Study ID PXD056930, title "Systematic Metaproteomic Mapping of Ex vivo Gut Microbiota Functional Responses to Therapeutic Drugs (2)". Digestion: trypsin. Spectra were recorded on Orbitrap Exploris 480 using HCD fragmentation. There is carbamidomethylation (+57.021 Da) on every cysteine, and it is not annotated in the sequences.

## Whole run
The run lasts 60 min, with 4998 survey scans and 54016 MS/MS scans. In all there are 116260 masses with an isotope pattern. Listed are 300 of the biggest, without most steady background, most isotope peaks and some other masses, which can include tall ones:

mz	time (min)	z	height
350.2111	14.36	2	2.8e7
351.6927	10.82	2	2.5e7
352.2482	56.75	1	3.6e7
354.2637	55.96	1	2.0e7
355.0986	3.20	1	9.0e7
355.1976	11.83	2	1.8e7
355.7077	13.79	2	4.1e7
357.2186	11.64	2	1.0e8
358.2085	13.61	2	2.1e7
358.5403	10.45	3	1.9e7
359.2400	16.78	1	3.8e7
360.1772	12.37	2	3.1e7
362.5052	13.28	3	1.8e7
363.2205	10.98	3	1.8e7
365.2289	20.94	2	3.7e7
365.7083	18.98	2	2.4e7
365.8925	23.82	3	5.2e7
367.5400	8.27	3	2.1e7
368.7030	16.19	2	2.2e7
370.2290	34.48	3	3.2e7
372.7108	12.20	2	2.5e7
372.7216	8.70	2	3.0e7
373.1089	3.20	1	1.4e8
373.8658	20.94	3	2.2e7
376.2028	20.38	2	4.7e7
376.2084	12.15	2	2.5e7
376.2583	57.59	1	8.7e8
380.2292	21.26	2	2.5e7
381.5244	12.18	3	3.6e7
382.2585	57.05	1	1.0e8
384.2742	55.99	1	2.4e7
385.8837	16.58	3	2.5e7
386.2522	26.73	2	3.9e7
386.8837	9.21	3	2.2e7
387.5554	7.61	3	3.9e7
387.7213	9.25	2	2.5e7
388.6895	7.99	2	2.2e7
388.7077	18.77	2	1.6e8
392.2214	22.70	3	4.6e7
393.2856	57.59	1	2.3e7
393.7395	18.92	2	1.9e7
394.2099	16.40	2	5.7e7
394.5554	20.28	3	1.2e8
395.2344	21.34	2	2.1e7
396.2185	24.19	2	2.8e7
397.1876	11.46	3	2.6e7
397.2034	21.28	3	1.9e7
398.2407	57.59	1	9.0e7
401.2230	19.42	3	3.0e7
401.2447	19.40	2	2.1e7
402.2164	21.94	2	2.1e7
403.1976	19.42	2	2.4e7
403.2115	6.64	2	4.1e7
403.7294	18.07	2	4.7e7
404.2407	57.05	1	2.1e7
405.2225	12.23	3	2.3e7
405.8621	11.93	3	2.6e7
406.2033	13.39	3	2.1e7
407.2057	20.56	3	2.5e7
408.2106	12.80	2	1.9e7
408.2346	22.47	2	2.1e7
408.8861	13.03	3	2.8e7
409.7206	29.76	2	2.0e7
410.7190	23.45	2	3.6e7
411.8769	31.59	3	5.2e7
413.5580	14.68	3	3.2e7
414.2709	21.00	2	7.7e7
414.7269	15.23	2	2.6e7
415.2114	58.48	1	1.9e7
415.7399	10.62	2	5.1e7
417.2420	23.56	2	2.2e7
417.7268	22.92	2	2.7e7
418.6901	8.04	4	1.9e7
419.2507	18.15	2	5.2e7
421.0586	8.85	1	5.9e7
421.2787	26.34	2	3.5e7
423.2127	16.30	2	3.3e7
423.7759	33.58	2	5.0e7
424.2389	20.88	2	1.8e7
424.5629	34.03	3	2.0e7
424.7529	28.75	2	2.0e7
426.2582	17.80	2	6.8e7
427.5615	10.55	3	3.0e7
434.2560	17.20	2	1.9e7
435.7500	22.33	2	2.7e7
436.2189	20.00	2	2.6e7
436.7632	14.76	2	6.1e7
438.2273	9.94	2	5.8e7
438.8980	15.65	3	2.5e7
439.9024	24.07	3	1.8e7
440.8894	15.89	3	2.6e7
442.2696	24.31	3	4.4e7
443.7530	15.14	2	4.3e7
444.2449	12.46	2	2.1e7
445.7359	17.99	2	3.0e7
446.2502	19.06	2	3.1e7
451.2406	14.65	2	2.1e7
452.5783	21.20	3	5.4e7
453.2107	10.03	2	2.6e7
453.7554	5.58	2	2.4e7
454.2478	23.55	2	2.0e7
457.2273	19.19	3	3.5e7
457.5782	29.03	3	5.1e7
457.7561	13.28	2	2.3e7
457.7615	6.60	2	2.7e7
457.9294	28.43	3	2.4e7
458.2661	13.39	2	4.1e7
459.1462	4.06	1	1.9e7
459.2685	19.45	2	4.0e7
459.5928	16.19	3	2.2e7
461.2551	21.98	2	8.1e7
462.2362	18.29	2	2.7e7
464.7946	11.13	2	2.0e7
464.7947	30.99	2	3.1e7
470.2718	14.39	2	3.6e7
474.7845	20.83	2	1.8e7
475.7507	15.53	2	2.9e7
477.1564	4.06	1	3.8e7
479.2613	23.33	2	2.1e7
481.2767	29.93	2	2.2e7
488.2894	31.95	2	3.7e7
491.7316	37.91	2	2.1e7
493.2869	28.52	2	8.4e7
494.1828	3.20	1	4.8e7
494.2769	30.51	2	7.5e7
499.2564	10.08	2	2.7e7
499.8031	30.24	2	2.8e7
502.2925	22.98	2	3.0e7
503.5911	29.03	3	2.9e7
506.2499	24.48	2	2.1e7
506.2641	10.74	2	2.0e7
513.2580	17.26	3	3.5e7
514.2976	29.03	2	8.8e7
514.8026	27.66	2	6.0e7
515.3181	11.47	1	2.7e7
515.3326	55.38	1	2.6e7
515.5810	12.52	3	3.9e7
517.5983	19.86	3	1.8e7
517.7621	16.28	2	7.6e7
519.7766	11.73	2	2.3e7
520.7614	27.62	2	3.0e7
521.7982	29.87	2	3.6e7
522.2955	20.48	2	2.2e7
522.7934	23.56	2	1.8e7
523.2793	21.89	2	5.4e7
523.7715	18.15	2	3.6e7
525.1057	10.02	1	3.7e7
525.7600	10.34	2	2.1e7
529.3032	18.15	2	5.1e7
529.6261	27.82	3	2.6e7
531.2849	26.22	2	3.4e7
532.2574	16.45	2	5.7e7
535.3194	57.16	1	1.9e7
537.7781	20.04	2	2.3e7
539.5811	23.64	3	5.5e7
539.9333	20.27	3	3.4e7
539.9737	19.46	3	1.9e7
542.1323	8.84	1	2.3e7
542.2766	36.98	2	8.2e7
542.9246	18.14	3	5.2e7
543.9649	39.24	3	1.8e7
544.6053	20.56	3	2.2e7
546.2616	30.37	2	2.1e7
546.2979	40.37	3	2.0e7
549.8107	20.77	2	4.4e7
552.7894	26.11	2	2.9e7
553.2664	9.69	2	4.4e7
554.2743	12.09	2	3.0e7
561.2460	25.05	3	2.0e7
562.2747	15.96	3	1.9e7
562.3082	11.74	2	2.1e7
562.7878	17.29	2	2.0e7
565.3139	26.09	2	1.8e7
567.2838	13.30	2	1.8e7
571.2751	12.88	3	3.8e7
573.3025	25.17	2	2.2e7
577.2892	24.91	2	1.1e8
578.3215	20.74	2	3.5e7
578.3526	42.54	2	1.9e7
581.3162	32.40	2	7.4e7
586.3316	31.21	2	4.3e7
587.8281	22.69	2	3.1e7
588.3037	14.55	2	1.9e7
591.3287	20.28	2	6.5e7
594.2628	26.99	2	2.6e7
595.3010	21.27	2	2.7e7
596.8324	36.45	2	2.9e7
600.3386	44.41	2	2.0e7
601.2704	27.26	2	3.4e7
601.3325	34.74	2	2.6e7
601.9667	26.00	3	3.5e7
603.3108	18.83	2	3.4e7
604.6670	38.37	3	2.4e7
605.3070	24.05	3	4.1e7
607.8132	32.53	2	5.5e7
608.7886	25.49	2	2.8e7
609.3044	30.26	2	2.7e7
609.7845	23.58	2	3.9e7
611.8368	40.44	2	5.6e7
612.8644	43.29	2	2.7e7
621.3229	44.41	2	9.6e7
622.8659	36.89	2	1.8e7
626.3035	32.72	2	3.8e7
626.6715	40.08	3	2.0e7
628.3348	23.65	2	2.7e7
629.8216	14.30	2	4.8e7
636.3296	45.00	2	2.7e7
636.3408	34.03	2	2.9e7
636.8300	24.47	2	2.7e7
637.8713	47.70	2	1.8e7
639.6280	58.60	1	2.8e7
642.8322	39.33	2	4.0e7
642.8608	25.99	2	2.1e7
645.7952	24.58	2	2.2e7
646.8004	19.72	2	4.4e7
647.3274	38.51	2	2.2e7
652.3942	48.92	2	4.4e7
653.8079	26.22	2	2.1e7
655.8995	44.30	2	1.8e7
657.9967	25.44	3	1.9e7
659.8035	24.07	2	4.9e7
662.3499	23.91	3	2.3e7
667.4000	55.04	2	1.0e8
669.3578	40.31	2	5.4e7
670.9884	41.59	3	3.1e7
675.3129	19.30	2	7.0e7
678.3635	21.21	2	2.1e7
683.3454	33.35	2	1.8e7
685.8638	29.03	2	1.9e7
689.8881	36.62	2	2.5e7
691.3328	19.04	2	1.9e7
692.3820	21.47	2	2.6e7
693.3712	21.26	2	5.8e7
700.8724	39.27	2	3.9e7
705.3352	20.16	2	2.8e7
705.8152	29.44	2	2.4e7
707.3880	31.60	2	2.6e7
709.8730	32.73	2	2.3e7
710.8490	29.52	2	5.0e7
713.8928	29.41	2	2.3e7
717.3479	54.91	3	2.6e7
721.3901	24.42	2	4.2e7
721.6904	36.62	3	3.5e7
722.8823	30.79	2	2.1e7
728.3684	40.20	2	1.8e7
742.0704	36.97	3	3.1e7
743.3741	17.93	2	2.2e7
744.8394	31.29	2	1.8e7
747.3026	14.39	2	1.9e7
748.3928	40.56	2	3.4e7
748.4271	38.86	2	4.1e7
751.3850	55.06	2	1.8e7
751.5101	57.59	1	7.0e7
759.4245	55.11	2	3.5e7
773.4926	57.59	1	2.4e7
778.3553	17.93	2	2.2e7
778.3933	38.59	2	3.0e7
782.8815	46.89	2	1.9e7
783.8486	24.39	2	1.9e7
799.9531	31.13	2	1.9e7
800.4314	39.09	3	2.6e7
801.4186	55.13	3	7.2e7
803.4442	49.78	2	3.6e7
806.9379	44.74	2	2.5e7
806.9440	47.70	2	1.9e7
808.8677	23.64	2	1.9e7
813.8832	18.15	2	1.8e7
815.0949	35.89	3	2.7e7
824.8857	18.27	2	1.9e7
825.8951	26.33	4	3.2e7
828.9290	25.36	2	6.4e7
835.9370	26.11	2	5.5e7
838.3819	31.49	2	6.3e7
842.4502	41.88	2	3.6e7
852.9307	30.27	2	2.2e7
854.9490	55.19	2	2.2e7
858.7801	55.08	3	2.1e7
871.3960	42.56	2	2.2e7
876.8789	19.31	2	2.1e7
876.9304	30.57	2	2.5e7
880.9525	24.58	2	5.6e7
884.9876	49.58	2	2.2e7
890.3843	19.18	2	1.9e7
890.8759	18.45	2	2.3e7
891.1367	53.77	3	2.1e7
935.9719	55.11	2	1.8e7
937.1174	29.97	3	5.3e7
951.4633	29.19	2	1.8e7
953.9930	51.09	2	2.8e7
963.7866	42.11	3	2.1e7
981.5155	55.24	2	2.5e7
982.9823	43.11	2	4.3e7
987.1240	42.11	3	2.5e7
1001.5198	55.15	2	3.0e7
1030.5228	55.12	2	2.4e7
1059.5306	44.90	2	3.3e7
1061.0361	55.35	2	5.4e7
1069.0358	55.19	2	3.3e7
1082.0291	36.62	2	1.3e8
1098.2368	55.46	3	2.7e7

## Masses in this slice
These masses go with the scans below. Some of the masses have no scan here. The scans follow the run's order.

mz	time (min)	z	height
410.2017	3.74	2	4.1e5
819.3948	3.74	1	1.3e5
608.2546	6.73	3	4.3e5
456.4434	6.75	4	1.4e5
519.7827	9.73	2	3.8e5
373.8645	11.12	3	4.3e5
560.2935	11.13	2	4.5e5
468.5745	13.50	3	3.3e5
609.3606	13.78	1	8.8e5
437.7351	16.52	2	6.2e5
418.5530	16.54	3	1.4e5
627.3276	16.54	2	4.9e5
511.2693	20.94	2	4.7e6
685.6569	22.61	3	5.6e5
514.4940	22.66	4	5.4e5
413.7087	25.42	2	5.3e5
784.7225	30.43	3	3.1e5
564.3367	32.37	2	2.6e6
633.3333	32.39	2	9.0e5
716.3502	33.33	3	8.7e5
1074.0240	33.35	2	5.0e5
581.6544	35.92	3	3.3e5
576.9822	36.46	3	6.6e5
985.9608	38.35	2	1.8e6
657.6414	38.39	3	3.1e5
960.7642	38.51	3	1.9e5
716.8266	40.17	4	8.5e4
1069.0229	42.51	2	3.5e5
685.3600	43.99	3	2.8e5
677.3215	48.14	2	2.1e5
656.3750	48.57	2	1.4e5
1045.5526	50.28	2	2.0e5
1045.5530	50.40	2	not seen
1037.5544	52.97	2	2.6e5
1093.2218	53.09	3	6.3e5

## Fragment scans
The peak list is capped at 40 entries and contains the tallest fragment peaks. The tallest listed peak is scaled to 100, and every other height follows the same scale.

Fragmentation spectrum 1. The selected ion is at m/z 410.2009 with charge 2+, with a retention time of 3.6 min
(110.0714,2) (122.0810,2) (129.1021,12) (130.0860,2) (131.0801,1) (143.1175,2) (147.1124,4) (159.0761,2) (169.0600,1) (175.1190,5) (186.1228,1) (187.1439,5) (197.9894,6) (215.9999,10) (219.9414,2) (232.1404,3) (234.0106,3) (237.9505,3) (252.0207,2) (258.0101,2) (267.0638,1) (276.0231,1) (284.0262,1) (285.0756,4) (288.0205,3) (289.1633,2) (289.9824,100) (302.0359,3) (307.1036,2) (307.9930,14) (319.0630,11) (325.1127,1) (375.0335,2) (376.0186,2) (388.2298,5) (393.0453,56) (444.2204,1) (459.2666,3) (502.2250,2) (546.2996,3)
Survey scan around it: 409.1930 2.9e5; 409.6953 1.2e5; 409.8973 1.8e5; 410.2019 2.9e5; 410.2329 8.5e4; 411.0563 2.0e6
Call: EGSSAVNR
Conf.: fairly high, 90%
Identified fragments:
| m/z | ion |
|---|---|
| 175.1190 | y1 |
| 289.1633 | y2 |
| 388.2298 | y3 |
| 459.2666 | y4 |
| 546.2996 | y5 |
| 169.0600 | b2-H2O |
| 159.0761 | a2 |

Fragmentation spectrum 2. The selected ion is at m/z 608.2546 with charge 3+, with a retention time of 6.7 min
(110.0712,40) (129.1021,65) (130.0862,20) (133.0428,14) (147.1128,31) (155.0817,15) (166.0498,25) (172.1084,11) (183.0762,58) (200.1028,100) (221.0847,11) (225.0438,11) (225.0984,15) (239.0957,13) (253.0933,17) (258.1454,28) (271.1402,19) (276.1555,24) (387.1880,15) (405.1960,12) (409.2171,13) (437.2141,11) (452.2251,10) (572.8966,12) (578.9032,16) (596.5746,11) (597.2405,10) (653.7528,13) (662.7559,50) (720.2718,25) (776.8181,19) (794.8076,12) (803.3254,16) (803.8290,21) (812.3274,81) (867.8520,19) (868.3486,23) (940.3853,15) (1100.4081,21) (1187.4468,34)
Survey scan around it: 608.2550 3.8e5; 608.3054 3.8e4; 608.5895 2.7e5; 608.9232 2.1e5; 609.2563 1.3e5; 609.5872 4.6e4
Call: AQALDHSCSCCKEEK
Conf.: high, 99%
Identified fragments:
| m/z | ion |
|---|---|
| 147.1128 | y1 |
| 276.1555 | y2 |
| 405.1960 | y3 |
| 940.3853 | y7 |
| 1100.4081 | y8 |
| 1187.4468 | y9 |
| 662.7559 | y10 2+ |
| 720.2718 | y11 2+ |
| 776.8181 | y12 2+ |
| 812.3274 | y13 2+ |
| 200.1028 | b2 |
| 271.1402 | b3 |
| 129.1021 | y1-H2O |
| 130.0862 | y1-NH3 |
| 258.1454 | y2-H2O |
| 387.1880 | y3-H2O |
| 653.7528 | y10-H2O 2+ |
| 803.3254 | y13-H2O 2+ |
| 867.8520 | y14-NH3 2+ |
| 183.0762 | b2-NH3 |
| 172.1084 | a2 |
| 225.0984 | internal HS |
| 253.0933 | internal DH |
| 437.2141 | internal ALDH |
| 110.0712 | imm H |
| 133.0428 | imm C(cam) |
| 803.8290 | y13-H2O 2+ 13C |
| 868.3486 | y14-NH3 2+ 13C |

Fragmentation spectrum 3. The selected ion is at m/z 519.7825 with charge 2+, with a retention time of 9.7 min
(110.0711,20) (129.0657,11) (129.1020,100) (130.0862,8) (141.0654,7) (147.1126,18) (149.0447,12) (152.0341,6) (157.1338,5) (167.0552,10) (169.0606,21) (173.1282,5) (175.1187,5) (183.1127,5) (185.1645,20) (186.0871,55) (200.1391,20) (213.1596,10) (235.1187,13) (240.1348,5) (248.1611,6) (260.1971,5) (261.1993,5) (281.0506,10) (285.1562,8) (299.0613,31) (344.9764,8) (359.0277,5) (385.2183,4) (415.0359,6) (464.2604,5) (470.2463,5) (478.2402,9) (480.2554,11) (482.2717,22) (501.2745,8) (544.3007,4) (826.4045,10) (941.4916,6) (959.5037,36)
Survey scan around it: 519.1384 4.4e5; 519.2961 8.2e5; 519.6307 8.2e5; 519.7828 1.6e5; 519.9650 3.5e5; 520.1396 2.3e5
Call: VLGEHVEQK
Conf.: fairly high, 90%
Identified fragments:
| m/z | ion |
|---|---|
| 147.1126 | y1 |
| 826.4045 | y7 |
| 470.2463 | y8 2+ |
| 213.1596 | b2 |
| 129.1020 | y1-H2O |
| 130.0862 | y1-NH3 |
| 185.1645 | a2 |
| 110.0711 | imm H |

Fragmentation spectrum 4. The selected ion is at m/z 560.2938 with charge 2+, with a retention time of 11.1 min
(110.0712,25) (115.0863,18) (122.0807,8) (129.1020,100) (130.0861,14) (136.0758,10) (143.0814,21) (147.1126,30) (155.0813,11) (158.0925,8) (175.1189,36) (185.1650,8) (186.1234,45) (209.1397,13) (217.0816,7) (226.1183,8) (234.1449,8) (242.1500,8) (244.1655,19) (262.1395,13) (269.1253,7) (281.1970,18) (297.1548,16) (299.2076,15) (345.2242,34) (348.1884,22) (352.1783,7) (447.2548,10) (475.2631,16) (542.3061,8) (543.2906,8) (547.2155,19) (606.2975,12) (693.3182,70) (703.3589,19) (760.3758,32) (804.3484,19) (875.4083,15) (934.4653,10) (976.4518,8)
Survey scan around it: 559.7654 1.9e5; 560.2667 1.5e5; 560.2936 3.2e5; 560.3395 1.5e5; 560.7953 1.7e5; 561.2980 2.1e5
Call: GKLQPGNYDK
Conf.: high, 99%
Identified fragments:
| m/z | ion |
|---|---|
| 147.1126 | y1 |
| 262.1395 | y2 |
| 693.3182 | y6 |
| 934.4653 | y8 |
| 186.1234 | b2 |
| 299.2076 | b3 |
| 129.1020 | y1-H2O |
| 130.0861 | y1-NH3 |
| 804.3484 | y7-NH3 |
| 281.1970 | b3-H2O |
| 269.1253 | internal PGN |
| 547.2155 | internal PGNYD |
| 136.0758 | imm Y |

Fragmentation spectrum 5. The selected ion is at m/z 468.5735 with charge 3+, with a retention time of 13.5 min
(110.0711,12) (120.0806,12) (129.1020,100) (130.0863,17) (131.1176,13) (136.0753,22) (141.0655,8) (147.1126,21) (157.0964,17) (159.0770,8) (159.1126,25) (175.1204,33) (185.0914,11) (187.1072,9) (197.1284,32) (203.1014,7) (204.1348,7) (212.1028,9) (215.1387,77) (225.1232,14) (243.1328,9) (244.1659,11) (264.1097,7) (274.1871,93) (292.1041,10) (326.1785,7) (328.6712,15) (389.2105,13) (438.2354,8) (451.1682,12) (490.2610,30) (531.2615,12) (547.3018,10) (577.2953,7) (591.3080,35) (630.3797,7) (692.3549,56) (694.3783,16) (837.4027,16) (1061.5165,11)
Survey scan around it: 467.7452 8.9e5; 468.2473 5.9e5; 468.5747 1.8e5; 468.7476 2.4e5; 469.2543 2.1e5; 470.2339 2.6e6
Call: GVSVGGGTEERVEK
Conf.: low, 60%
Identified fragments:
| m/z | ion |
|---|---|
| 147.1126 | y1 |
| 1061.5165 | y10 |
| 531.2615 | y10 2+ |
| 157.0964 | b2 |
| 130.0863 | y1-NH3 |
| 129.1020 | a2 |

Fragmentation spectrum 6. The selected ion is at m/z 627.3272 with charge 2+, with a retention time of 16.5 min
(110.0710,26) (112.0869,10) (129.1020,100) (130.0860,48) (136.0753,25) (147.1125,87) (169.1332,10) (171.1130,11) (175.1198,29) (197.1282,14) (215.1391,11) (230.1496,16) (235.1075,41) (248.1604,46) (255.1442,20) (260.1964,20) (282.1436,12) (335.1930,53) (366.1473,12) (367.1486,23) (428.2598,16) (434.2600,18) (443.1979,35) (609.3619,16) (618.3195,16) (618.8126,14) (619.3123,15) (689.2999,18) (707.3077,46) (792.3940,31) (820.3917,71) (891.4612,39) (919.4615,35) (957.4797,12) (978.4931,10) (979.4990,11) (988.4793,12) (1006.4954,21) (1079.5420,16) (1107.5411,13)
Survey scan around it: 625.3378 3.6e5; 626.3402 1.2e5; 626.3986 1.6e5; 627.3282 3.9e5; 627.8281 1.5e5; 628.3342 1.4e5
Call: RGNDYTIVSTK
Conf.: high, 99%
Identified fragments:
| m/z | ion |
|---|---|
| 147.1125 | y1 |
| 248.1604 | y2 |
| 335.1930 | y3 |
| 434.2600 | y4 |
| 443.1979 | b4 |
| 707.3077 | b6 |
| 820.3917 | b7 |
| 919.4615 | b8 |
| 1006.4954 | b9 |
| 1107.5411 | b10 |
| 129.1020 | y1-H2O |
| 130.0860 | y1-NH3 |
| 230.1496 | y2-H2O |
| 1079.5420 | y10-H2O |
| 689.2999 | b6-H2O |
| 988.4793 | b9-H2O |
| 792.3940 | a7 |
| 891.4612 | a8 |
| 978.4931 | a9 |
| 618.3195 | precursor-H2O 2+ |
| 618.8126 | precursor-NH3 2+ |
| 197.1282 | internal TI-H2O |
| 215.1391 | internal TI |
| 112.0869 | imm R-NH3 |
| 136.0753 | imm Y |
| 619.3123 | precursor-NH3 2+ 13C |
| 979.4990 | a9 13C |

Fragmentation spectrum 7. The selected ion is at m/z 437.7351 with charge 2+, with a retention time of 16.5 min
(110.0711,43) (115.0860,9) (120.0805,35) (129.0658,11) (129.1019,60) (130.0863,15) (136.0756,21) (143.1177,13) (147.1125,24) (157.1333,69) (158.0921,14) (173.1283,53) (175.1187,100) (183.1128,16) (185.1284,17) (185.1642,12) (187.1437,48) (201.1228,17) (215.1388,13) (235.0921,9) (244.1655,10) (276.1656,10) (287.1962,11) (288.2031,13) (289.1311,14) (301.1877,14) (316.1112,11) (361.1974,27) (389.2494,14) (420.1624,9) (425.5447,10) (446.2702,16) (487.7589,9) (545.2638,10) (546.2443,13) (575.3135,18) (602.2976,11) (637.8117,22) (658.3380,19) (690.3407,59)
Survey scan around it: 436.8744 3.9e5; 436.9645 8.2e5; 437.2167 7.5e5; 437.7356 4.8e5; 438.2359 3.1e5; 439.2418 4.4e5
Call: ALDADTIR
Conf.: medium, 80%
Identified fragments:
| m/z | ion |
|---|---|
| 175.1187 | y1 |
| 288.2031 | y2 |
| 389.2494 | y3 |
| 575.3135 | y5 |
| 690.3407 | y6 |
| 185.1284 | b2 |
| 158.0921 | y1-NH3 |
| 157.1333 | a2 |

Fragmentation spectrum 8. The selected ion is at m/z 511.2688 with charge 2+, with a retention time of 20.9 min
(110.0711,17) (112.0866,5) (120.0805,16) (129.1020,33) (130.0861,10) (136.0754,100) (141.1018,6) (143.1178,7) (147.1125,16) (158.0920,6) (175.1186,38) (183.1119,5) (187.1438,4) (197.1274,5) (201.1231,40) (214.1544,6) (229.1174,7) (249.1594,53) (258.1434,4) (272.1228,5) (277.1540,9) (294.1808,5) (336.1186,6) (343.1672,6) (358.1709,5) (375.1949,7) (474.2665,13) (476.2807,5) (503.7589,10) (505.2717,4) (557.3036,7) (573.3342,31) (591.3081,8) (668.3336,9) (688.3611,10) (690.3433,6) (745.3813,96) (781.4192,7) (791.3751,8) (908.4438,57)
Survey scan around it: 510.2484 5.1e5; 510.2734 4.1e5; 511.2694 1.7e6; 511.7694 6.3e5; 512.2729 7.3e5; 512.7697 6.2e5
Call: IYGDVVAER
Conf.: high, 99%
Identified fragments:
| m/z | ion |
|---|---|
| 175.1186 | y1 |
| 375.1949 | y3 |
| 474.2665 | y4 |
| 573.3342 | y5 |
| 688.3611 | y6 |
| 745.3813 | y7 |
| 908.4438 | y8 |
| 277.1540 | b2 |
| 158.0920 | y1-NH3 |
| 358.1709 | y3-NH3 |
| 249.1594 | a2 |
| 272.1228 | internal GDV |
| 336.1186 | internal YGD |
| 112.0866 | imm R-NH3 |
| 136.0754 | imm Y |

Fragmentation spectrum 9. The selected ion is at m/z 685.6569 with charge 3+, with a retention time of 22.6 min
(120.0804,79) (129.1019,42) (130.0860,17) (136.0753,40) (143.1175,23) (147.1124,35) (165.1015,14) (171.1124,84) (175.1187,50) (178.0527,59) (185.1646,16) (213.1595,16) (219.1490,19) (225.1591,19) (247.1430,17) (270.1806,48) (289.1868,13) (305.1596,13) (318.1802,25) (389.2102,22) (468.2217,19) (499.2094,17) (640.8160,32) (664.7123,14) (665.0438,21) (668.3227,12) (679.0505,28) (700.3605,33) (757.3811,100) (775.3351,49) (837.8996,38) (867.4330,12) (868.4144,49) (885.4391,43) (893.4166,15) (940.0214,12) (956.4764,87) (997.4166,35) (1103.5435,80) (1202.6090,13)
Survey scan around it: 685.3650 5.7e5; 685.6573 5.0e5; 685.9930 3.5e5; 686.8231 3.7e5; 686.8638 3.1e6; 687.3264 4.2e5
Call: YRQPDDPCRLEYVSEK
Conf.: fairly high, 90%
Identified fragments:
| m/z | ion |
|---|---|
| 147.1124 | y1 |
| 640.8160 | y10 2+ |
| 775.3351 | b6 |
| 129.1019 | y1-H2O |
| 130.0860 | y1-NH3 |
| 136.0753 | imm Y |

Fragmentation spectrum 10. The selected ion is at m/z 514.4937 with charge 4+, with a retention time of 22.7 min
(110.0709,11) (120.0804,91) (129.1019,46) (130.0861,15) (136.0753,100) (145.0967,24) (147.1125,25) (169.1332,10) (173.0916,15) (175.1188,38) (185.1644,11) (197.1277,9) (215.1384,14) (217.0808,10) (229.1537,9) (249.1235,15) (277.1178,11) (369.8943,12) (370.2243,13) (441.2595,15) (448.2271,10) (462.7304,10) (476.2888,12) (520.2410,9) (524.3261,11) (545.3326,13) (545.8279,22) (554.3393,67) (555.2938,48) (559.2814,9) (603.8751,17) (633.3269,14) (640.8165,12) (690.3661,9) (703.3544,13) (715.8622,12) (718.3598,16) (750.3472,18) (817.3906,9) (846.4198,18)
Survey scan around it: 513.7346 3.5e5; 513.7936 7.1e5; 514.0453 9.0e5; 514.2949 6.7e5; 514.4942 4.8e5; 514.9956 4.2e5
Call: YRQPDDPCRLEYVSEK
Conf.: low, 60%
Identified fragments:
| m/z | ion |
|---|---|
| 147.1125 | y1 |
| 640.8165 | y10 2+ |
| 448.2271 | b3 |
| 129.1019 | y1-H2O |
| 130.0861 | y1-NH3 |
| 173.0916 | y3-H2O 2+ |
| 136.0753 | imm Y |

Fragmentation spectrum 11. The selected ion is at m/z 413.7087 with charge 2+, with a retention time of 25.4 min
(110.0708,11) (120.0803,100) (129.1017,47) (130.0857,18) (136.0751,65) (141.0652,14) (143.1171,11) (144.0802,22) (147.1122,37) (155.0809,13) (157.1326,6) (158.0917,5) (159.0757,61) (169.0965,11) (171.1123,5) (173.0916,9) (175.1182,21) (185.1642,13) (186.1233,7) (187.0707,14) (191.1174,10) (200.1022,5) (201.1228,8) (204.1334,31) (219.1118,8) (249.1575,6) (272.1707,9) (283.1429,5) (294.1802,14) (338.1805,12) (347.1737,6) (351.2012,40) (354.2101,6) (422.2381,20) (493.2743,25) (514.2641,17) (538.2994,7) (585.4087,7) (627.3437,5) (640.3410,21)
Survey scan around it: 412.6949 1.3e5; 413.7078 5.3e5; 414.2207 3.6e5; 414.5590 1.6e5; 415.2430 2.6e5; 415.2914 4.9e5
Call: DAFAAGFK
Conf.: high, 99%
Identified fragments:
| m/z | ion |
|---|---|
| 147.1122 | y1 |
| 294.1802 | y2 |
| 351.2012 | y3 |
| 422.2381 | y4 |
| 493.2743 | y5 |
| 640.3410 | y6 |
| 187.0707 | b2 |
| 129.1017 | y1-H2O |
| 130.0857 | y1-NH3 |
| 159.0757 | a2 |
| 191.1174 | internal AF-CO |
| 200.1022 | internal AAG |
| 219.1118 | internal AF |
| 120.0803 | imm F |

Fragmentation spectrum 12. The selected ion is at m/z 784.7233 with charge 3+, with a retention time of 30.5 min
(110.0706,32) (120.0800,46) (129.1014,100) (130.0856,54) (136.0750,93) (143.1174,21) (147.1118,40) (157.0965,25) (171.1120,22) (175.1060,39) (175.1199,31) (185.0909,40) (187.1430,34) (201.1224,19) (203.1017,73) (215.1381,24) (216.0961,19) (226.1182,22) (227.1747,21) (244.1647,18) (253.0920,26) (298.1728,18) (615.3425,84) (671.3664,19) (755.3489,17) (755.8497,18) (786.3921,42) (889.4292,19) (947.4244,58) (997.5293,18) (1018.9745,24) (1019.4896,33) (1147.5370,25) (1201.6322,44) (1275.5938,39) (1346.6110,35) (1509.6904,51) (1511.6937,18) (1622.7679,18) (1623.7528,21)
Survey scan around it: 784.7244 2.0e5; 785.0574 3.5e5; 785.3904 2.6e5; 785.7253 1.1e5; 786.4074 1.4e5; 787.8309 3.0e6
Call: TTIGSGNVIYAGASIGCDPQDKK
Conf.: fairly high, 90%
Identified fragments:
| m/z | ion |
|---|---|
| 147.1118 | y1 |
| 615.3425 | y5 |
| 947.4244 | y8 |
| 1147.5370 | y10 |
| 1275.5938 | y12 |
| 1509.6904 | y14 |
| 755.3489 | y14 2+ |
| 1018.9745 | y20 2+ |
| 203.1017 | b2 |
| 1622.7679 | b17 |
| 129.1014 | y1-H2O |
| 130.0856 | y1-NH3 |
| 185.0909 | b2-H2O |
| 298.1728 | b3-H2O |
| 175.1060 | a2 |
| 143.1174 | internal IG-CO |
| 171.1120 | internal IG |
| 187.1430 | internal TI-CO |
| 201.1224 | internal SI |
| 215.1381 | internal TI |
| 216.0961 | internal GAS |
| 226.1182 | internal PQ |
| 136.0750 | imm Y |
| 755.8497 | y14 2+ 13C |

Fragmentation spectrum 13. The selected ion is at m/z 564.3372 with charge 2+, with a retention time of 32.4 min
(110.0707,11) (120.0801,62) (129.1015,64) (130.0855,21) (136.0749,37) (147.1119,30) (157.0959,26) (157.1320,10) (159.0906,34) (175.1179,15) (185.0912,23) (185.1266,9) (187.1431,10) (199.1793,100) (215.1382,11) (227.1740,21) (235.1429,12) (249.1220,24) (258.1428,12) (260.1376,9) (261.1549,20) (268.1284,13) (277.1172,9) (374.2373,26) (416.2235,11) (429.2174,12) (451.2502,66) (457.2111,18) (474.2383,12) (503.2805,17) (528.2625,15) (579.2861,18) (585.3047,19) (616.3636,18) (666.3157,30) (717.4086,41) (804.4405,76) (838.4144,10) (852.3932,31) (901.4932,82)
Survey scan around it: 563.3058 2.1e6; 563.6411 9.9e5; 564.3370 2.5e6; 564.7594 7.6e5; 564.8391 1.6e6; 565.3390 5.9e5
Call: LIPSTLELGGK
Conf.: high, 99%
Identified fragments:
| m/z | ion |
|---|---|
| 147.1119 | y1 |
| 261.1549 | y3 |
| 374.2373 | y4 |
| 503.2805 | y5 |
| 616.3636 | y6 |
| 717.4086 | y7 |
| 804.4405 | y8 |
| 901.4932 | y9 |
| 451.2502 | y9 2+ |
| 227.1740 | b2 |
| 129.1015 | y1-H2O |
| 130.0855 | y1-NH3 |
| 199.1793 | a2 |
| 157.0959 | internal PS-CO |
| 185.0912 | internal PS |
| 187.1431 | internal TL-CO |
| 215.1382 | internal TL |
| 528.2625 | internal PSTLE |

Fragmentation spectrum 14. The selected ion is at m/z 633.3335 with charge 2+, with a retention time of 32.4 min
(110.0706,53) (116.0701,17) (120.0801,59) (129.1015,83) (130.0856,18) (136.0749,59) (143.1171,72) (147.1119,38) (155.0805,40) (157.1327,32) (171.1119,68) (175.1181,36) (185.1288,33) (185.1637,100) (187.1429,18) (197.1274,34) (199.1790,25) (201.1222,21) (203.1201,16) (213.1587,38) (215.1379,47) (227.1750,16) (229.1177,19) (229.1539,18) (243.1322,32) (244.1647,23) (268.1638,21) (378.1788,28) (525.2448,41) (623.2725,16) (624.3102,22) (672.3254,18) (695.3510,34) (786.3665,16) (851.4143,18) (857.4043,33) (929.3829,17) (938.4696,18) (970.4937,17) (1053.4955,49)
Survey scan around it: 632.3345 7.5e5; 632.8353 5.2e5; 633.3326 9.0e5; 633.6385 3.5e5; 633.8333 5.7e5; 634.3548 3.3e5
Call: VLDGSVAVFCAK
Conf.: high, 99%
Identified fragments:
| m/z | ion |
|---|---|
| 147.1119 | y1 |
| 378.1788 | y3 |
| 525.2448 | y4 |
| 624.3102 | y5 |
| 695.3510 | y6 |
| 938.4696 | y9 |
| 1053.4955 | y10 |
| 213.1587 | b2 |
| 129.1015 | y1-H2O |
| 130.0856 | y1-NH3 |
| 201.1222 | y2-NH3 |
| 185.1637 | a2 |
| 120.0801 | imm F |

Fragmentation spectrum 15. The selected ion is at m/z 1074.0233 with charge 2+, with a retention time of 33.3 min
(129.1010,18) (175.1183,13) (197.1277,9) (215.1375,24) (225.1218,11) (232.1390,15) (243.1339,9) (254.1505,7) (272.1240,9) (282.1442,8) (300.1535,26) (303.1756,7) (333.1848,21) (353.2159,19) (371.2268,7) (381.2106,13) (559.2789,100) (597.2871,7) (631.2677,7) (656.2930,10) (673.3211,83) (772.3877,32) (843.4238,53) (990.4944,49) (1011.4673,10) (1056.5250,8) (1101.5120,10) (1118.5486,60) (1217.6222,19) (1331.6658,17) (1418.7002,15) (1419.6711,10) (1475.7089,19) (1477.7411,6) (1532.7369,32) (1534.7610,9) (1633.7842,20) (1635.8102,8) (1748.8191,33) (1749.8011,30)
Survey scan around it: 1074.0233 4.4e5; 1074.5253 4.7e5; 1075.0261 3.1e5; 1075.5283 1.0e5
Call: EIGVDTGGSNVQFAVNPETGR
Conf.: high, 99%
Identified fragments:
| m/z | ion |
|---|---|
| 175.1183 | y1 |
| 232.1390 | y2 |
| 333.1848 | y3 |
| 559.2789 | y5 |
| 673.3211 | y6 |
| 772.3877 | y7 |
| 843.4238 | y8 |
| 990.4944 | y9 |
| 1118.5486 | y10 |
| 1217.6222 | y11 |
| 1331.6658 | y12 |
| 1418.7002 | y13 |
| 1475.7089 | y14 |
| 1532.7369 | y15 |
| 1633.7842 | y16 |
| 1748.8191 | y17 |
| 243.1339 | b2 |
| 300.1535 | b3 |
| 656.2930 | y6-NH3 |
| 1101.5120 | y10-NH3 |
| 225.1218 | b2-H2O |
| 282.1442 | b3-H2O |
| 381.2106 | b4-H2O |
| 597.2871 | b6-H2O |
| 1011.4673 | b11-H2O |
| 215.1375 | a2 |
| 272.1240 | internal GVD |

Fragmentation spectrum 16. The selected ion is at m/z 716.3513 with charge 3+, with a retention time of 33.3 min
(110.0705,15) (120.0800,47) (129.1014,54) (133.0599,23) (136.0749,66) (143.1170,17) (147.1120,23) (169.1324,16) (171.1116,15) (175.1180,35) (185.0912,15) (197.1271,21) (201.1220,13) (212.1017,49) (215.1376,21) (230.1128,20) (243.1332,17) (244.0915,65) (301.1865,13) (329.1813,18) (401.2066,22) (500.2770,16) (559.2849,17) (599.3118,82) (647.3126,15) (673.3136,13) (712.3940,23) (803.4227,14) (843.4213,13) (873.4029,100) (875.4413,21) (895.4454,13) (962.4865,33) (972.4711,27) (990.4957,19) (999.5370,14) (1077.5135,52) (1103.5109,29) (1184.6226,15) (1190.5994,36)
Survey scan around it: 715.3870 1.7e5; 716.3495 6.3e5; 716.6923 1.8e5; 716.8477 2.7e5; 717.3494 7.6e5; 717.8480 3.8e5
Same neutral mass as scan 15, at another charge and at about the same time. Shared peaks include that scan's b2, y1, y5, y6, y8 and y9.
Call: EIGVDTGGSNVQFAVNPETGR
Conf.: fairly high, 90%
Identified fragments:
| m/z | ion |
|---|---|
| 175.1180 | y1 |
| 559.2849 | y5 |
| 673.3136 | y6 |
| 843.4213 | y8 |
| 990.4957 | y9 |
| 243.1332 | b2 |
| 972.4711 | y9-H2O |
| 215.1376 | a2 |
| 120.0800 | imm F |

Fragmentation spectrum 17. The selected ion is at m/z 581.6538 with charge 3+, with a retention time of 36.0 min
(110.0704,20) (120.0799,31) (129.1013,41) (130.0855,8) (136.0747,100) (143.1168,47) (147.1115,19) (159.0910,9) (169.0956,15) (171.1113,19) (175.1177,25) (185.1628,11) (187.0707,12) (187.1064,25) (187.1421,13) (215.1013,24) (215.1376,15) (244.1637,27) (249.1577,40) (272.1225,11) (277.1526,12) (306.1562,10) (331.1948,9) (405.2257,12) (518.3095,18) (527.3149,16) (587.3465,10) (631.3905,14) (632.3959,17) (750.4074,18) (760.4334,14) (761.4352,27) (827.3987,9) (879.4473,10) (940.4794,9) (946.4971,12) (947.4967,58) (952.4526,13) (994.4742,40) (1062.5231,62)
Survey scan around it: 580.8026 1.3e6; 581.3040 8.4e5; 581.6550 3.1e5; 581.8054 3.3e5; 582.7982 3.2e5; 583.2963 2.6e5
Call: none found

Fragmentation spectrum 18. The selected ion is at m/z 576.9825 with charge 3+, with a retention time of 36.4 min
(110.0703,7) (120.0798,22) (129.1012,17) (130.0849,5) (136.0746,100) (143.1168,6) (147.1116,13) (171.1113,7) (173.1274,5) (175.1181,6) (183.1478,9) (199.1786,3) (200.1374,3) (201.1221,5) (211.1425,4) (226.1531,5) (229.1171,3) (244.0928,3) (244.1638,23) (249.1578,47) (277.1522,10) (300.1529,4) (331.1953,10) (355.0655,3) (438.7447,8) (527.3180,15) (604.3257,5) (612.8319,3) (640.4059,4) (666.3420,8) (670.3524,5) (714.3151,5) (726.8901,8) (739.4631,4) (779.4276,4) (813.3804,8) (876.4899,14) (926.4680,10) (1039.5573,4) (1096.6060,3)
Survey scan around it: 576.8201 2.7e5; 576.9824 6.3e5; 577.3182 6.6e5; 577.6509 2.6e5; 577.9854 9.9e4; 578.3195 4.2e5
Call: YLLDQGYHVIPVSPK
Conf.: high, 99%
Identified fragments:
| m/z | ion |
|---|---|
| 147.1116 | y1 |
| 244.1638 | y2 |
| 331.1953 | y3 |
| 527.3180 | y5 |
| 739.4631 | y7 |
| 1096.6060 | y10 |
| 612.8319 | y11 2+ |
| 670.3524 | y12 2+ |
| 726.8901 | y13 2+ |
| 277.1522 | b2 |
| 129.1012 | y1-H2O |
| 130.0849 | y1-NH3 |
| 226.1531 | y2-H2O |
| 604.3257 | y11-NH3 2+ |
| 249.1578 | a2 |
| 183.1478 | internal IP-CO |
| 201.1221 | internal LD-CO |
| 211.1425 | internal IP |
| 229.1171 | internal LD |
| 244.0928 | internal DQ |
| 110.0703 | imm H |
| 136.0746 | imm Y |

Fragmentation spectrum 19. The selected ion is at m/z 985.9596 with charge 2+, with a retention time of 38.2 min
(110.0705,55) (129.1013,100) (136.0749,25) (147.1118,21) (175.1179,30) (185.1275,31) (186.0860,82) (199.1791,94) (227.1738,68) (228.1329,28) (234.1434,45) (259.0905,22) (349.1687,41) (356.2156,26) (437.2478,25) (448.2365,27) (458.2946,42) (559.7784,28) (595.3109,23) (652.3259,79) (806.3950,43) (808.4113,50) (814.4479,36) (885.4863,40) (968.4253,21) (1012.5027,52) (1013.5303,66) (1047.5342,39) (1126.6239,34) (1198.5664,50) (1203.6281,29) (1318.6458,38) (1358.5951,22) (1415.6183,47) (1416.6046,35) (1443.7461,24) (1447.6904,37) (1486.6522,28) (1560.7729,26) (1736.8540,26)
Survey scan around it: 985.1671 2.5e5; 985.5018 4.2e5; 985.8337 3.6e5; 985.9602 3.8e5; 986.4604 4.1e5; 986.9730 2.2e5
Call: IIEEAGCGEGFGVGFVDSK
Conf.: high, 99%
Identified fragments:
| m/z | ion |
|---|---|
| 147.1118 | y1 |
| 234.1434 | y2 |
| 349.1687 | y3 |
| 448.2365 | y4 |
| 652.3259 | y6 |
| 808.4113 | y8 |
| 1012.5027 | y10 |
| 1198.5664 | y12 |
| 1358.5951 | y13 |
| 1415.6183 | y14 |
| 1486.6522 | y15 |
| 227.1738 | b2 |
| 356.2156 | b3 |
| 129.1013 | y1-H2O |
| 199.1791 | a2 |
| 259.0905 | internal EE |
Further peaks fit a co-eluting peptide: ANVKPEQVDHVYMGCVIQAGLGQNVAR, charge 3, m/z 985.16; its peaks: y1 175.1179, b2 186.0860, y8 814.4479, y9 885.4863, y11 1126.6239, y16 1736.8540

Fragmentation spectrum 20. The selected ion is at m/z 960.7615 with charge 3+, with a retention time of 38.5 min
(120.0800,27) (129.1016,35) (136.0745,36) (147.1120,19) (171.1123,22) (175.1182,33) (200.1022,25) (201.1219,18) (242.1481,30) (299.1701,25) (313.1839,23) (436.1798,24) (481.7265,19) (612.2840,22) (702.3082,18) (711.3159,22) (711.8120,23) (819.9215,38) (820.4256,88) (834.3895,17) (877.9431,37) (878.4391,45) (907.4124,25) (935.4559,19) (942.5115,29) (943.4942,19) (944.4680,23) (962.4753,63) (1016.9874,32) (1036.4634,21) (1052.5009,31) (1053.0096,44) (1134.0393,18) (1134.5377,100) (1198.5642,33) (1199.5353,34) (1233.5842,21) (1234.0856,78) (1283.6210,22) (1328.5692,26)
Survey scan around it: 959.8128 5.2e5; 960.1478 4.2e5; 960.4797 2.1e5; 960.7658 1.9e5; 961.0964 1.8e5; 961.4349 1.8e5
Call: M[Oxidation]VHVHVDQFNESLEYETEQLCEK
Conf.: fairly high, 90%
Identified fragments:
| m/z | ion |
|---|---|
| 147.1120 | y1 |
| 436.1798 | y3 |
| 907.4124 | y7 |
| 1036.4634 | y8 |
| 1199.5353 | y9 |
| 1328.5692 | y10 |
| 834.3895 | b7 |
| 481.7265 | b8 2+ |
| 612.2840 | b10 2+ |
| 129.1016 | y1-H2O |
| 711.3159 | b12-H2O 2+ |
| 711.8120 | b12-NH3 2+ |
| 120.0800 | imm F |
| 136.0745 | imm Y |

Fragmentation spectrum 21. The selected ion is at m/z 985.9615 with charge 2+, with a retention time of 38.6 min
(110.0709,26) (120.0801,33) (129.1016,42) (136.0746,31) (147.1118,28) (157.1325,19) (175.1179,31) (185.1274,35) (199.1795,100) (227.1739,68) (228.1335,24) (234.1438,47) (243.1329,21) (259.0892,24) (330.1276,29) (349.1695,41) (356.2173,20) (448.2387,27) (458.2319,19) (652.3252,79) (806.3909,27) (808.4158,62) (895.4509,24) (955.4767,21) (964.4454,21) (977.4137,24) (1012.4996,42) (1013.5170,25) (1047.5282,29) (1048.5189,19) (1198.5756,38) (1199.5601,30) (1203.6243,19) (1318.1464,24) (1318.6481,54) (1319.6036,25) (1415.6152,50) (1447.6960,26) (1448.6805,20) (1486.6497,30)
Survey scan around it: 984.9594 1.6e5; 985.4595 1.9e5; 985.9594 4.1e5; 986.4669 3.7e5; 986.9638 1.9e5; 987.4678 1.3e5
The same precursor as scan 19 and at about the same time. The peaks in common include that scan's y3, y4, y6, y8, y10, y12, y14 and y15.
Call: IIEEAGCGEGFGVGFVDSK
Conf.: high, 99%
Identified fragments:
| m/z | ion |
|---|---|
| 147.1118 | y1 |
| 234.1438 | y2 |
| 349.1695 | y3 |
| 448.2387 | y4 |
| 652.3252 | y6 |
| 808.4158 | y8 |
| 955.4767 | y9 |
| 1012.4996 | y10 |
| 1198.5756 | y12 |
| 1415.6152 | y14 |
| 1486.6497 | y15 |
| 227.1739 | b2 |
| 356.2173 | b3 |
| 1319.6036 | b13 |
| 129.1016 | y1-H2O |
| 199.1795 | a2 |
| 243.1329 | internal IE |
| 259.0892 | internal EE |
| 330.1276 | internal EEA |
| 120.0801 | imm F |

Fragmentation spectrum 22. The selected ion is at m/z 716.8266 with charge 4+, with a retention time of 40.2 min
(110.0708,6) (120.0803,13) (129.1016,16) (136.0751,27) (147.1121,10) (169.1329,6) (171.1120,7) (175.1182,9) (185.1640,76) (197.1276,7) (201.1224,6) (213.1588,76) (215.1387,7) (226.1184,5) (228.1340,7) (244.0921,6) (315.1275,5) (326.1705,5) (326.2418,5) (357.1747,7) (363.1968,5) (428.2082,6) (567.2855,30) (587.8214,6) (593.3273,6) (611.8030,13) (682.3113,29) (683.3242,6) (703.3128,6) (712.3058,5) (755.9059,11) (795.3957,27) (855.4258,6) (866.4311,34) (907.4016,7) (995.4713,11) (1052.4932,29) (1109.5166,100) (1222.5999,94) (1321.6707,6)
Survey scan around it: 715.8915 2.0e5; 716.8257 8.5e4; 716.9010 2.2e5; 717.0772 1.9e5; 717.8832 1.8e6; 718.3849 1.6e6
Call: MVHVHVDQFNESLEYETEQLCEK
Conf.: low, 60%
Identified fragments:
| m/z | ion |
|---|---|
| 147.1121 | y1 |
| 907.4016 | y7 |
| 129.1016 | y1-H2O |
| 703.3128 | b12-H2O 2+ |
| 110.0708 | imm H |
| 120.0803 | imm F |
| 136.0751 | imm Y |

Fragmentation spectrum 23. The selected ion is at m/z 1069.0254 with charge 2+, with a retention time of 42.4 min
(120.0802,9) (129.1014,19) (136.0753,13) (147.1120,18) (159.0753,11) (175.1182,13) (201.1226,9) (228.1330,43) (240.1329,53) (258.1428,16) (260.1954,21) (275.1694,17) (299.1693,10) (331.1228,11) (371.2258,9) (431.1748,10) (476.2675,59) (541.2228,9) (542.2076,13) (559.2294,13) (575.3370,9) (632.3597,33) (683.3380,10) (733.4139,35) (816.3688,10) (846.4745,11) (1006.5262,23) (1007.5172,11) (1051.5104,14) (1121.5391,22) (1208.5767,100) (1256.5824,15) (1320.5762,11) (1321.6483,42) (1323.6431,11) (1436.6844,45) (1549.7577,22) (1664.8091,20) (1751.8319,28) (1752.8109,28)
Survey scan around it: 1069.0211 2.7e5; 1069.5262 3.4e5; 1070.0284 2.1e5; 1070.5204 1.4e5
Call: GTVQSDLDISDCITGVSELK
Conf.: high, 99%
Identified fragments:
| m/z | ion |
|---|---|
| 147.1120 | y1 |
| 260.1954 | y2 |
| 476.2675 | y4 |
| 575.3370 | y5 |
| 632.3597 | y6 |
| 733.4139 | y7 |
| 846.4745 | y8 |
| 1006.5262 | y9 |
| 1121.5391 | y10 |
| 1208.5767 | y11 |
| 1321.6483 | y12 |
| 1436.6844 | y13 |
| 1549.7577 | y14 |
| 1664.8091 | y15 |
| 1751.8319 | y16 |
| 159.0753 | b2 |
| 258.1428 | b3 |
| 816.3688 | b8 |
| 129.1014 | y1-H2O |
| 371.2258 | y3-H2O |
| 240.1329 | b3-H2O |
| 683.3380 | b7-H2O |
| 201.1226 | internal TV |
| 228.1330 | internal VQ |
| 331.1228 | internal QSD |
| 431.1748 | internal SDLD |

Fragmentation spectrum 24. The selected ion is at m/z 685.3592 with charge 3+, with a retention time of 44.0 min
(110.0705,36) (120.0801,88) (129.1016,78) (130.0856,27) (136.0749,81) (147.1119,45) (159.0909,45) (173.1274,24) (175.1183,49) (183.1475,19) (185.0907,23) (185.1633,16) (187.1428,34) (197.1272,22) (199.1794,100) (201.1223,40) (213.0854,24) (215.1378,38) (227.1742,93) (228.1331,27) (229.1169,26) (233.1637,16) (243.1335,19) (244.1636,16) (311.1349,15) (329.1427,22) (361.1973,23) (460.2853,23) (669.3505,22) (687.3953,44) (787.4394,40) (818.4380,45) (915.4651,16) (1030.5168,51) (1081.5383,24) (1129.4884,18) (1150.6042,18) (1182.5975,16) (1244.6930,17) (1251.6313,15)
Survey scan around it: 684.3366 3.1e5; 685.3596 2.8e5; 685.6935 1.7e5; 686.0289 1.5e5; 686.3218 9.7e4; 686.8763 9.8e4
Call: SGTTLETLTNESFVKDALK
Conf.: low, 60%
Identified fragments:
| m/z | ion |
|---|---|
| 147.1119 | y1 |
| 1150.6042 | y10 |
| 129.1016 | y1-H2O |
| 130.0856 | y1-NH3 |
| 329.1427 | b4-H2O |
| 120.0801 | imm F |

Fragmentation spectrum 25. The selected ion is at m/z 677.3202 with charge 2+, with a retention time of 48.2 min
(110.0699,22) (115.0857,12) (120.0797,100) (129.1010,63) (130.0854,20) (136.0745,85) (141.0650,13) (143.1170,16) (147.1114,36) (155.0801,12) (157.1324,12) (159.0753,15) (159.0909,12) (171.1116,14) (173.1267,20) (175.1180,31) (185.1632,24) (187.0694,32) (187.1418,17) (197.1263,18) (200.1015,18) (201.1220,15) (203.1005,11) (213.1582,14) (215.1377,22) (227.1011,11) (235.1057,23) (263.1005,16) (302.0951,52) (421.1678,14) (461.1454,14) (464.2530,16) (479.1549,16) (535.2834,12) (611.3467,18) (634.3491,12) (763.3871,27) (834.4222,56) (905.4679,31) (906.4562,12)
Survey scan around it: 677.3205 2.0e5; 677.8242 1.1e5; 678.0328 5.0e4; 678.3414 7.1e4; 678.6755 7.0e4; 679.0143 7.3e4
Call: ADDFAAEVASMVK
Conf.: high, 99%
Identified fragments:
| m/z | ion |
|---|---|
| 147.1114 | y1 |
| 464.2530 | y4 |
| 535.2834 | y5 |
| 634.3491 | y6 |
| 763.3871 | y7 |
| 834.4222 | y8 |
| 905.4679 | y9 |
| 187.0694 | b2 |
| 302.0951 | b3 |
| 129.1010 | y1-H2O |
| 130.0854 | y1-NH3 |
| 159.0753 | a2 |
| 120.0797 | imm F |

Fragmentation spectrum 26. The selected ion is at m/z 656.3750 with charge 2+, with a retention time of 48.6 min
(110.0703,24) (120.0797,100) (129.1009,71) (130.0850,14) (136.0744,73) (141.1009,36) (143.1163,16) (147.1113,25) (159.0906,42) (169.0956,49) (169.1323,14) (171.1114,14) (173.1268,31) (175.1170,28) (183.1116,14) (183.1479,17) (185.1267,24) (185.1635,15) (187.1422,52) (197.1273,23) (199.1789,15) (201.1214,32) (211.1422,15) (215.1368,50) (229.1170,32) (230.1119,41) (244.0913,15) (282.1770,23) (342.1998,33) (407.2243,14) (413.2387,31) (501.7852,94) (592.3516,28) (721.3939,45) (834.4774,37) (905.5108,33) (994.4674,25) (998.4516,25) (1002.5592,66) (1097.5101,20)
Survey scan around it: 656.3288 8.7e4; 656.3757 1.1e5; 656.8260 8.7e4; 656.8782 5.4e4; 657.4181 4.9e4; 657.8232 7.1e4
Call: [Gln->pyro-Glu]-QVVPALEAAFRK
Conf.: high, 99%
Identified fragments:
| m/z | ion |
|---|---|
| 147.1113 | y1 |
| 592.3516 | y5 |
| 721.3939 | y6 |
| 834.4774 | y7 |
| 905.5108 | y8 |
| 1002.5592 | y9 |
| 501.7852 | y9 2+ |
| 407.2243 | b4 |
| 129.1009 | y1-H2O |
| 130.0850 | y1-NH3 |
| 183.1116 | a2 |
| 282.1770 | a3 |
| 120.0797 | imm F |

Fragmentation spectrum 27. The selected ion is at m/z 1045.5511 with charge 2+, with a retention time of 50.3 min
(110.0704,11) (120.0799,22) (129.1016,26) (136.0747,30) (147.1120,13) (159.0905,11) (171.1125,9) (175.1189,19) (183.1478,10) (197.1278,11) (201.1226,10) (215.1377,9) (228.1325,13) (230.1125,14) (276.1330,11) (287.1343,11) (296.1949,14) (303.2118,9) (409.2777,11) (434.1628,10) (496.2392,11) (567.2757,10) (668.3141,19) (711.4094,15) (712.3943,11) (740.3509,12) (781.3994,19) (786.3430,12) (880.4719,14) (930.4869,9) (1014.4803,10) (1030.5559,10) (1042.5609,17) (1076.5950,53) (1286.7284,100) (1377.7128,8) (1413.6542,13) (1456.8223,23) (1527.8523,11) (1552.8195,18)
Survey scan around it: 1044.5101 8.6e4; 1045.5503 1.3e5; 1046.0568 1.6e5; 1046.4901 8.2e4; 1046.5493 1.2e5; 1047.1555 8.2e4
Call: TQGM[Oxidation]EAGLPIPVVITAYADK
Conf.: high, 99%
Identified fragments:
| m/z | ion |
|---|---|
| 147.1120 | y1 |
| 496.2392 | y4 |
| 567.2757 | y5 |
| 668.3141 | y6 |
| 781.3994 | y7 |
| 880.4719 | y8 |
| 1076.5950 | y10 |
| 1286.7284 | y12 |
| 1456.8223 | y14 |
| 1527.8523 | y15 |
| 230.1125 | b2 |
| 287.1343 | b3 |
| 434.1628 | b4 |
| 1014.4803 | b10 |
| 129.1016 | y1-H2O |
| 740.3509 | b8-CH4SO |
| 786.3430 | b8-H2O |
| 171.1125 | internal GL |
| 197.1278 | internal PV |
| 215.1377 | internal IT |
| 296.1949 | internal PVV |
| 409.2777 | internal IPVV |
| 136.0747 | imm Y |

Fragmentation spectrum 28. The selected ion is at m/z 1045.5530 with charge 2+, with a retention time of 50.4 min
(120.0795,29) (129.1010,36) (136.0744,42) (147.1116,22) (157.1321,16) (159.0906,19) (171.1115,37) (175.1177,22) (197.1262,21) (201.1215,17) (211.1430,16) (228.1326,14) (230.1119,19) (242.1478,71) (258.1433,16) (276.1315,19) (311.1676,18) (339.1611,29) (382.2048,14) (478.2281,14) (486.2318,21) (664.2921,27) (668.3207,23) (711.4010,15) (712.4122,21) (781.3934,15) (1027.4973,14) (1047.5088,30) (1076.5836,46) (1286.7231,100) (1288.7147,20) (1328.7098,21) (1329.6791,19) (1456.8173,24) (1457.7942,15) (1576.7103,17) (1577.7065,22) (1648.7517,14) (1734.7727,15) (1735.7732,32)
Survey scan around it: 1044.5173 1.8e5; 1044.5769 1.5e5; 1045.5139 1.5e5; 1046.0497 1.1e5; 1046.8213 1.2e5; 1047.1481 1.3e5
Same precursor as scan 27 and at about the same time. Shared peaks include that scan's b2, y1, y6, y7, y10, y12 and y14.
Call: TQGM[Oxidation]EAGLPIPVVITAYADK
Conf.: fairly high, 90%
Identified fragments:
| m/z | ion |
|---|---|
| 147.1116 | y1 |
| 668.3207 | y6 |
| 781.3934 | y7 |
| 1076.5836 | y10 |
| 1286.7231 | y12 |
| 1456.8173 | y14 |
| 230.1119 | b2 |
| 129.1010 | y1-H2O |
| 478.2281 | y4-H2O |
| 136.0744 | imm Y |
Further peaks fit a co-eluting peptide: VAAISAGDEEVGNLVADAMEK, charge 2, m/z 1045.01; its peaks: b2 171.1115, b3 242.1478, y6 664.2921, y10 1047.5088, y15 1576.7103, y17 1734.7727

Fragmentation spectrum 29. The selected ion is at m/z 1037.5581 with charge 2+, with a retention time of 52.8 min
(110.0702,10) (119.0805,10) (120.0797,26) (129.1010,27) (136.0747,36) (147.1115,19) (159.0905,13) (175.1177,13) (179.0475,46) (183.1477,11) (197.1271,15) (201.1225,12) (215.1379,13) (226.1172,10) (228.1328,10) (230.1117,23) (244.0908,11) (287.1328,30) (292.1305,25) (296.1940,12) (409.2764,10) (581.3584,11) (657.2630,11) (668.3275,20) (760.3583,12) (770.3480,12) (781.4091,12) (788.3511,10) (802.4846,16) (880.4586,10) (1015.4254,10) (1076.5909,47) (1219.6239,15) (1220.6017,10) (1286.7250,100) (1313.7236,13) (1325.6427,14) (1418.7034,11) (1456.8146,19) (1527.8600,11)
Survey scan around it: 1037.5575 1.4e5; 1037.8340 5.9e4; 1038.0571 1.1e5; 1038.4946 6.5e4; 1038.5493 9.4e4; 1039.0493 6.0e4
Relative to scan 27, this peptide measures about 15.99 Da lighter. Shared peaks include that scan's y1, y6, y7, y8, y10, y12, y14 and y15.
Call: TQGMEAGLPIPVVITAYADK
Conf.: fairly high, 90%
Identified fragments:
| m/z | ion |
|---|---|
| 147.1115 | y1 |
| 668.3275 | y6 |
| 781.4091 | y7 |
| 880.4586 | y8 |
| 1076.5909 | y10 |
| 1286.7250 | y12 |
| 1456.8146 | y14 |
| 1527.8600 | y15 |
| 230.1117 | b2 |
| 287.1328 | b3 |
| 788.3511 | b8 |
| 129.1010 | y1-H2O |
| 657.2630 | b7-H2O |
| 770.3480 | b8-H2O |
| 760.3583 | a8 |
| 197.1271 | internal PV |
| 215.1379 | internal IT |
| 296.1940 | internal PVV |
| 409.2764 | internal IPVV |
| 581.3584 | internal PVVITA |
| 136.0747 | imm Y |

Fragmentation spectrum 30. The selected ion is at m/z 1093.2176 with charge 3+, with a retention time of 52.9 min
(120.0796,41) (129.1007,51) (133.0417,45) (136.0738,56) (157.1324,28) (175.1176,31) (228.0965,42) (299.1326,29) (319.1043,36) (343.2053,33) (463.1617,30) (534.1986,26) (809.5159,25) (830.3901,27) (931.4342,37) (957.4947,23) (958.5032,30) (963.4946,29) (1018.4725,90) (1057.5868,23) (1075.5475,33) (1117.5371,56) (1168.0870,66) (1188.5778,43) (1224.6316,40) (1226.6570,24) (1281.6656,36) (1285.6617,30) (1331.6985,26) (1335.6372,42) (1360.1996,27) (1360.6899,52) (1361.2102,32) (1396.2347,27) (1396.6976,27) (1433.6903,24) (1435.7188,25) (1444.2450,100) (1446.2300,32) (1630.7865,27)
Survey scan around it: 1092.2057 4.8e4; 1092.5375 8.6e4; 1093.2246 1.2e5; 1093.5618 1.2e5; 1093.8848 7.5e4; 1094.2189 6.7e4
Call: AIQGTEFEGLKDVLEGPSAFAVSTEDATAPAR
Conf.: fairly high, 90%
Identified fragments:
| m/z | ion |
|---|---|
| 175.1176 | y1 |
| 343.2053 | y3 |
| 830.3901 | y8 |
| 931.4342 | y9 |
| 1018.4725 | y10 |
| 1117.5371 | y11 |
| 1188.5778 | y12 |
| 1335.6372 | y13 |
| 157.1324 | a2 |
| 120.0796 | imm F |

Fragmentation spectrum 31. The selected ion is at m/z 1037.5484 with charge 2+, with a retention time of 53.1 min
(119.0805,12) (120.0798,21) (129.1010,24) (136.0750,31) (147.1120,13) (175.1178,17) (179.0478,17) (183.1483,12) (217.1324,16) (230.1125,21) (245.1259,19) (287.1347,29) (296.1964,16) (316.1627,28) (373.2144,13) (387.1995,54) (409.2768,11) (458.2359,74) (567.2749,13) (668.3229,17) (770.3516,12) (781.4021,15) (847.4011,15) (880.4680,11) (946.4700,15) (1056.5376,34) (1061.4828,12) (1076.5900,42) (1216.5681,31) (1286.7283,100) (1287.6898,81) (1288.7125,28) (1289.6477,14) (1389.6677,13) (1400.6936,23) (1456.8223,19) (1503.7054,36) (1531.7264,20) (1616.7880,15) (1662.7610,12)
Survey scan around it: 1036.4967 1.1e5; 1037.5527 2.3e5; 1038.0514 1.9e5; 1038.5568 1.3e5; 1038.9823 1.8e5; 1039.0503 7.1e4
Same precursor as scan 29 and at about the same time. The peaks in common include scan 29's b3, y1, y6, y7, y8, y10, y12 and y14.
Call: TQGMEAGLPIPVVITAYADK
Conf.: high, 99%
Identified fragments:
| m/z | ion |
|---|---|
| 147.1120 | y1 |
| 567.2749 | y5 |
| 668.3229 | y6 |
| 781.4021 | y7 |
| 880.4680 | y8 |
| 1076.5900 | y10 |
| 1286.7283 | y12 |
| 1456.8223 | y14 |
| 230.1125 | b2 |
| 287.1347 | b3 |
| 129.1010 | y1-H2O |
| 770.3516 | b8-H2O |
| 296.1964 | internal PVV |
| 409.2768 | internal IPVV |
| 136.0750 | imm Y |

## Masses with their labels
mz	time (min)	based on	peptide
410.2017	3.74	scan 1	EGSSAVNR
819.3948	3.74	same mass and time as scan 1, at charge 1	EGSSAVNR
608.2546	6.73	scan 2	AQALDHSCSCCKEEK
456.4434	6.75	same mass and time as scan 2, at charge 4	AQALDHSCSCCKEEK
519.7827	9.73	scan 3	VLGEHVEQK
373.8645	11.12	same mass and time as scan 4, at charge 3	GKLQPGNYDK
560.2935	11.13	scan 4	GKLQPGNYDK
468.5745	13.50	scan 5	GVSVGGGTEERVEK (uncertain)
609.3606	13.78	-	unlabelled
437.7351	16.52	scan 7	ALDADTIR (uncertain)
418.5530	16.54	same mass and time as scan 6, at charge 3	RGNDYTIVSTK
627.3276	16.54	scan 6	RGNDYTIVSTK
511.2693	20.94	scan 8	IYGDVVAER
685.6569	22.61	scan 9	YRQPDDPCRLEYVSEK
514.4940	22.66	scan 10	YRQPDDPCRLEYVSEK (uncertain)
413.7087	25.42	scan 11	DAFAAGFK
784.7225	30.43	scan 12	TTIGSGNVIYAGASIGCDPQDKK
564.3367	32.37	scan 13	LIPSTLELGGK
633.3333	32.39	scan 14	VLDGSVAVFCAK
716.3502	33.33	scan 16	EIGVDTGGSNVQFAVNPETGR
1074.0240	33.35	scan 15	EIGVDTGGSNVQFAVNPETGR
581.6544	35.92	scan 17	unlabelled
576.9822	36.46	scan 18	YLLDQGYHVIPVSPK
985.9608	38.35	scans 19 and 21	IIEEAGCGEGFGVGFVDSK
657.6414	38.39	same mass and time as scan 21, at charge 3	IIEEAGCGEGFGVGFVDSK
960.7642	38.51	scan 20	M[Oxidation]VHVHVDQFNESLEYETEQLCEK
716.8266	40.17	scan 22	MVHVHVDQFNESLEYETEQLCEK (uncertain)
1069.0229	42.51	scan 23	GTVQSDLDISDCITGVSELK
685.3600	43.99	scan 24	SGTTLETLTNESFVKDALK (uncertain)
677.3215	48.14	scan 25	ADDFAAEVASMVK
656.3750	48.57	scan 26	[Gln->pyro-Glu]-QVVPALEAAFRK
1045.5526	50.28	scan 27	TQGM[Oxidation]EAGLPIPVVITAYADK
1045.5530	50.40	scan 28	TQGM[Oxidation]EAGLPIPVVITAYADK
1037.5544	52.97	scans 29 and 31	TQGMEAGLPIPVVITAYADK
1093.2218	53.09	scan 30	AIQGTEFEGLKDVLEGPSAFAVSTEDATAPAR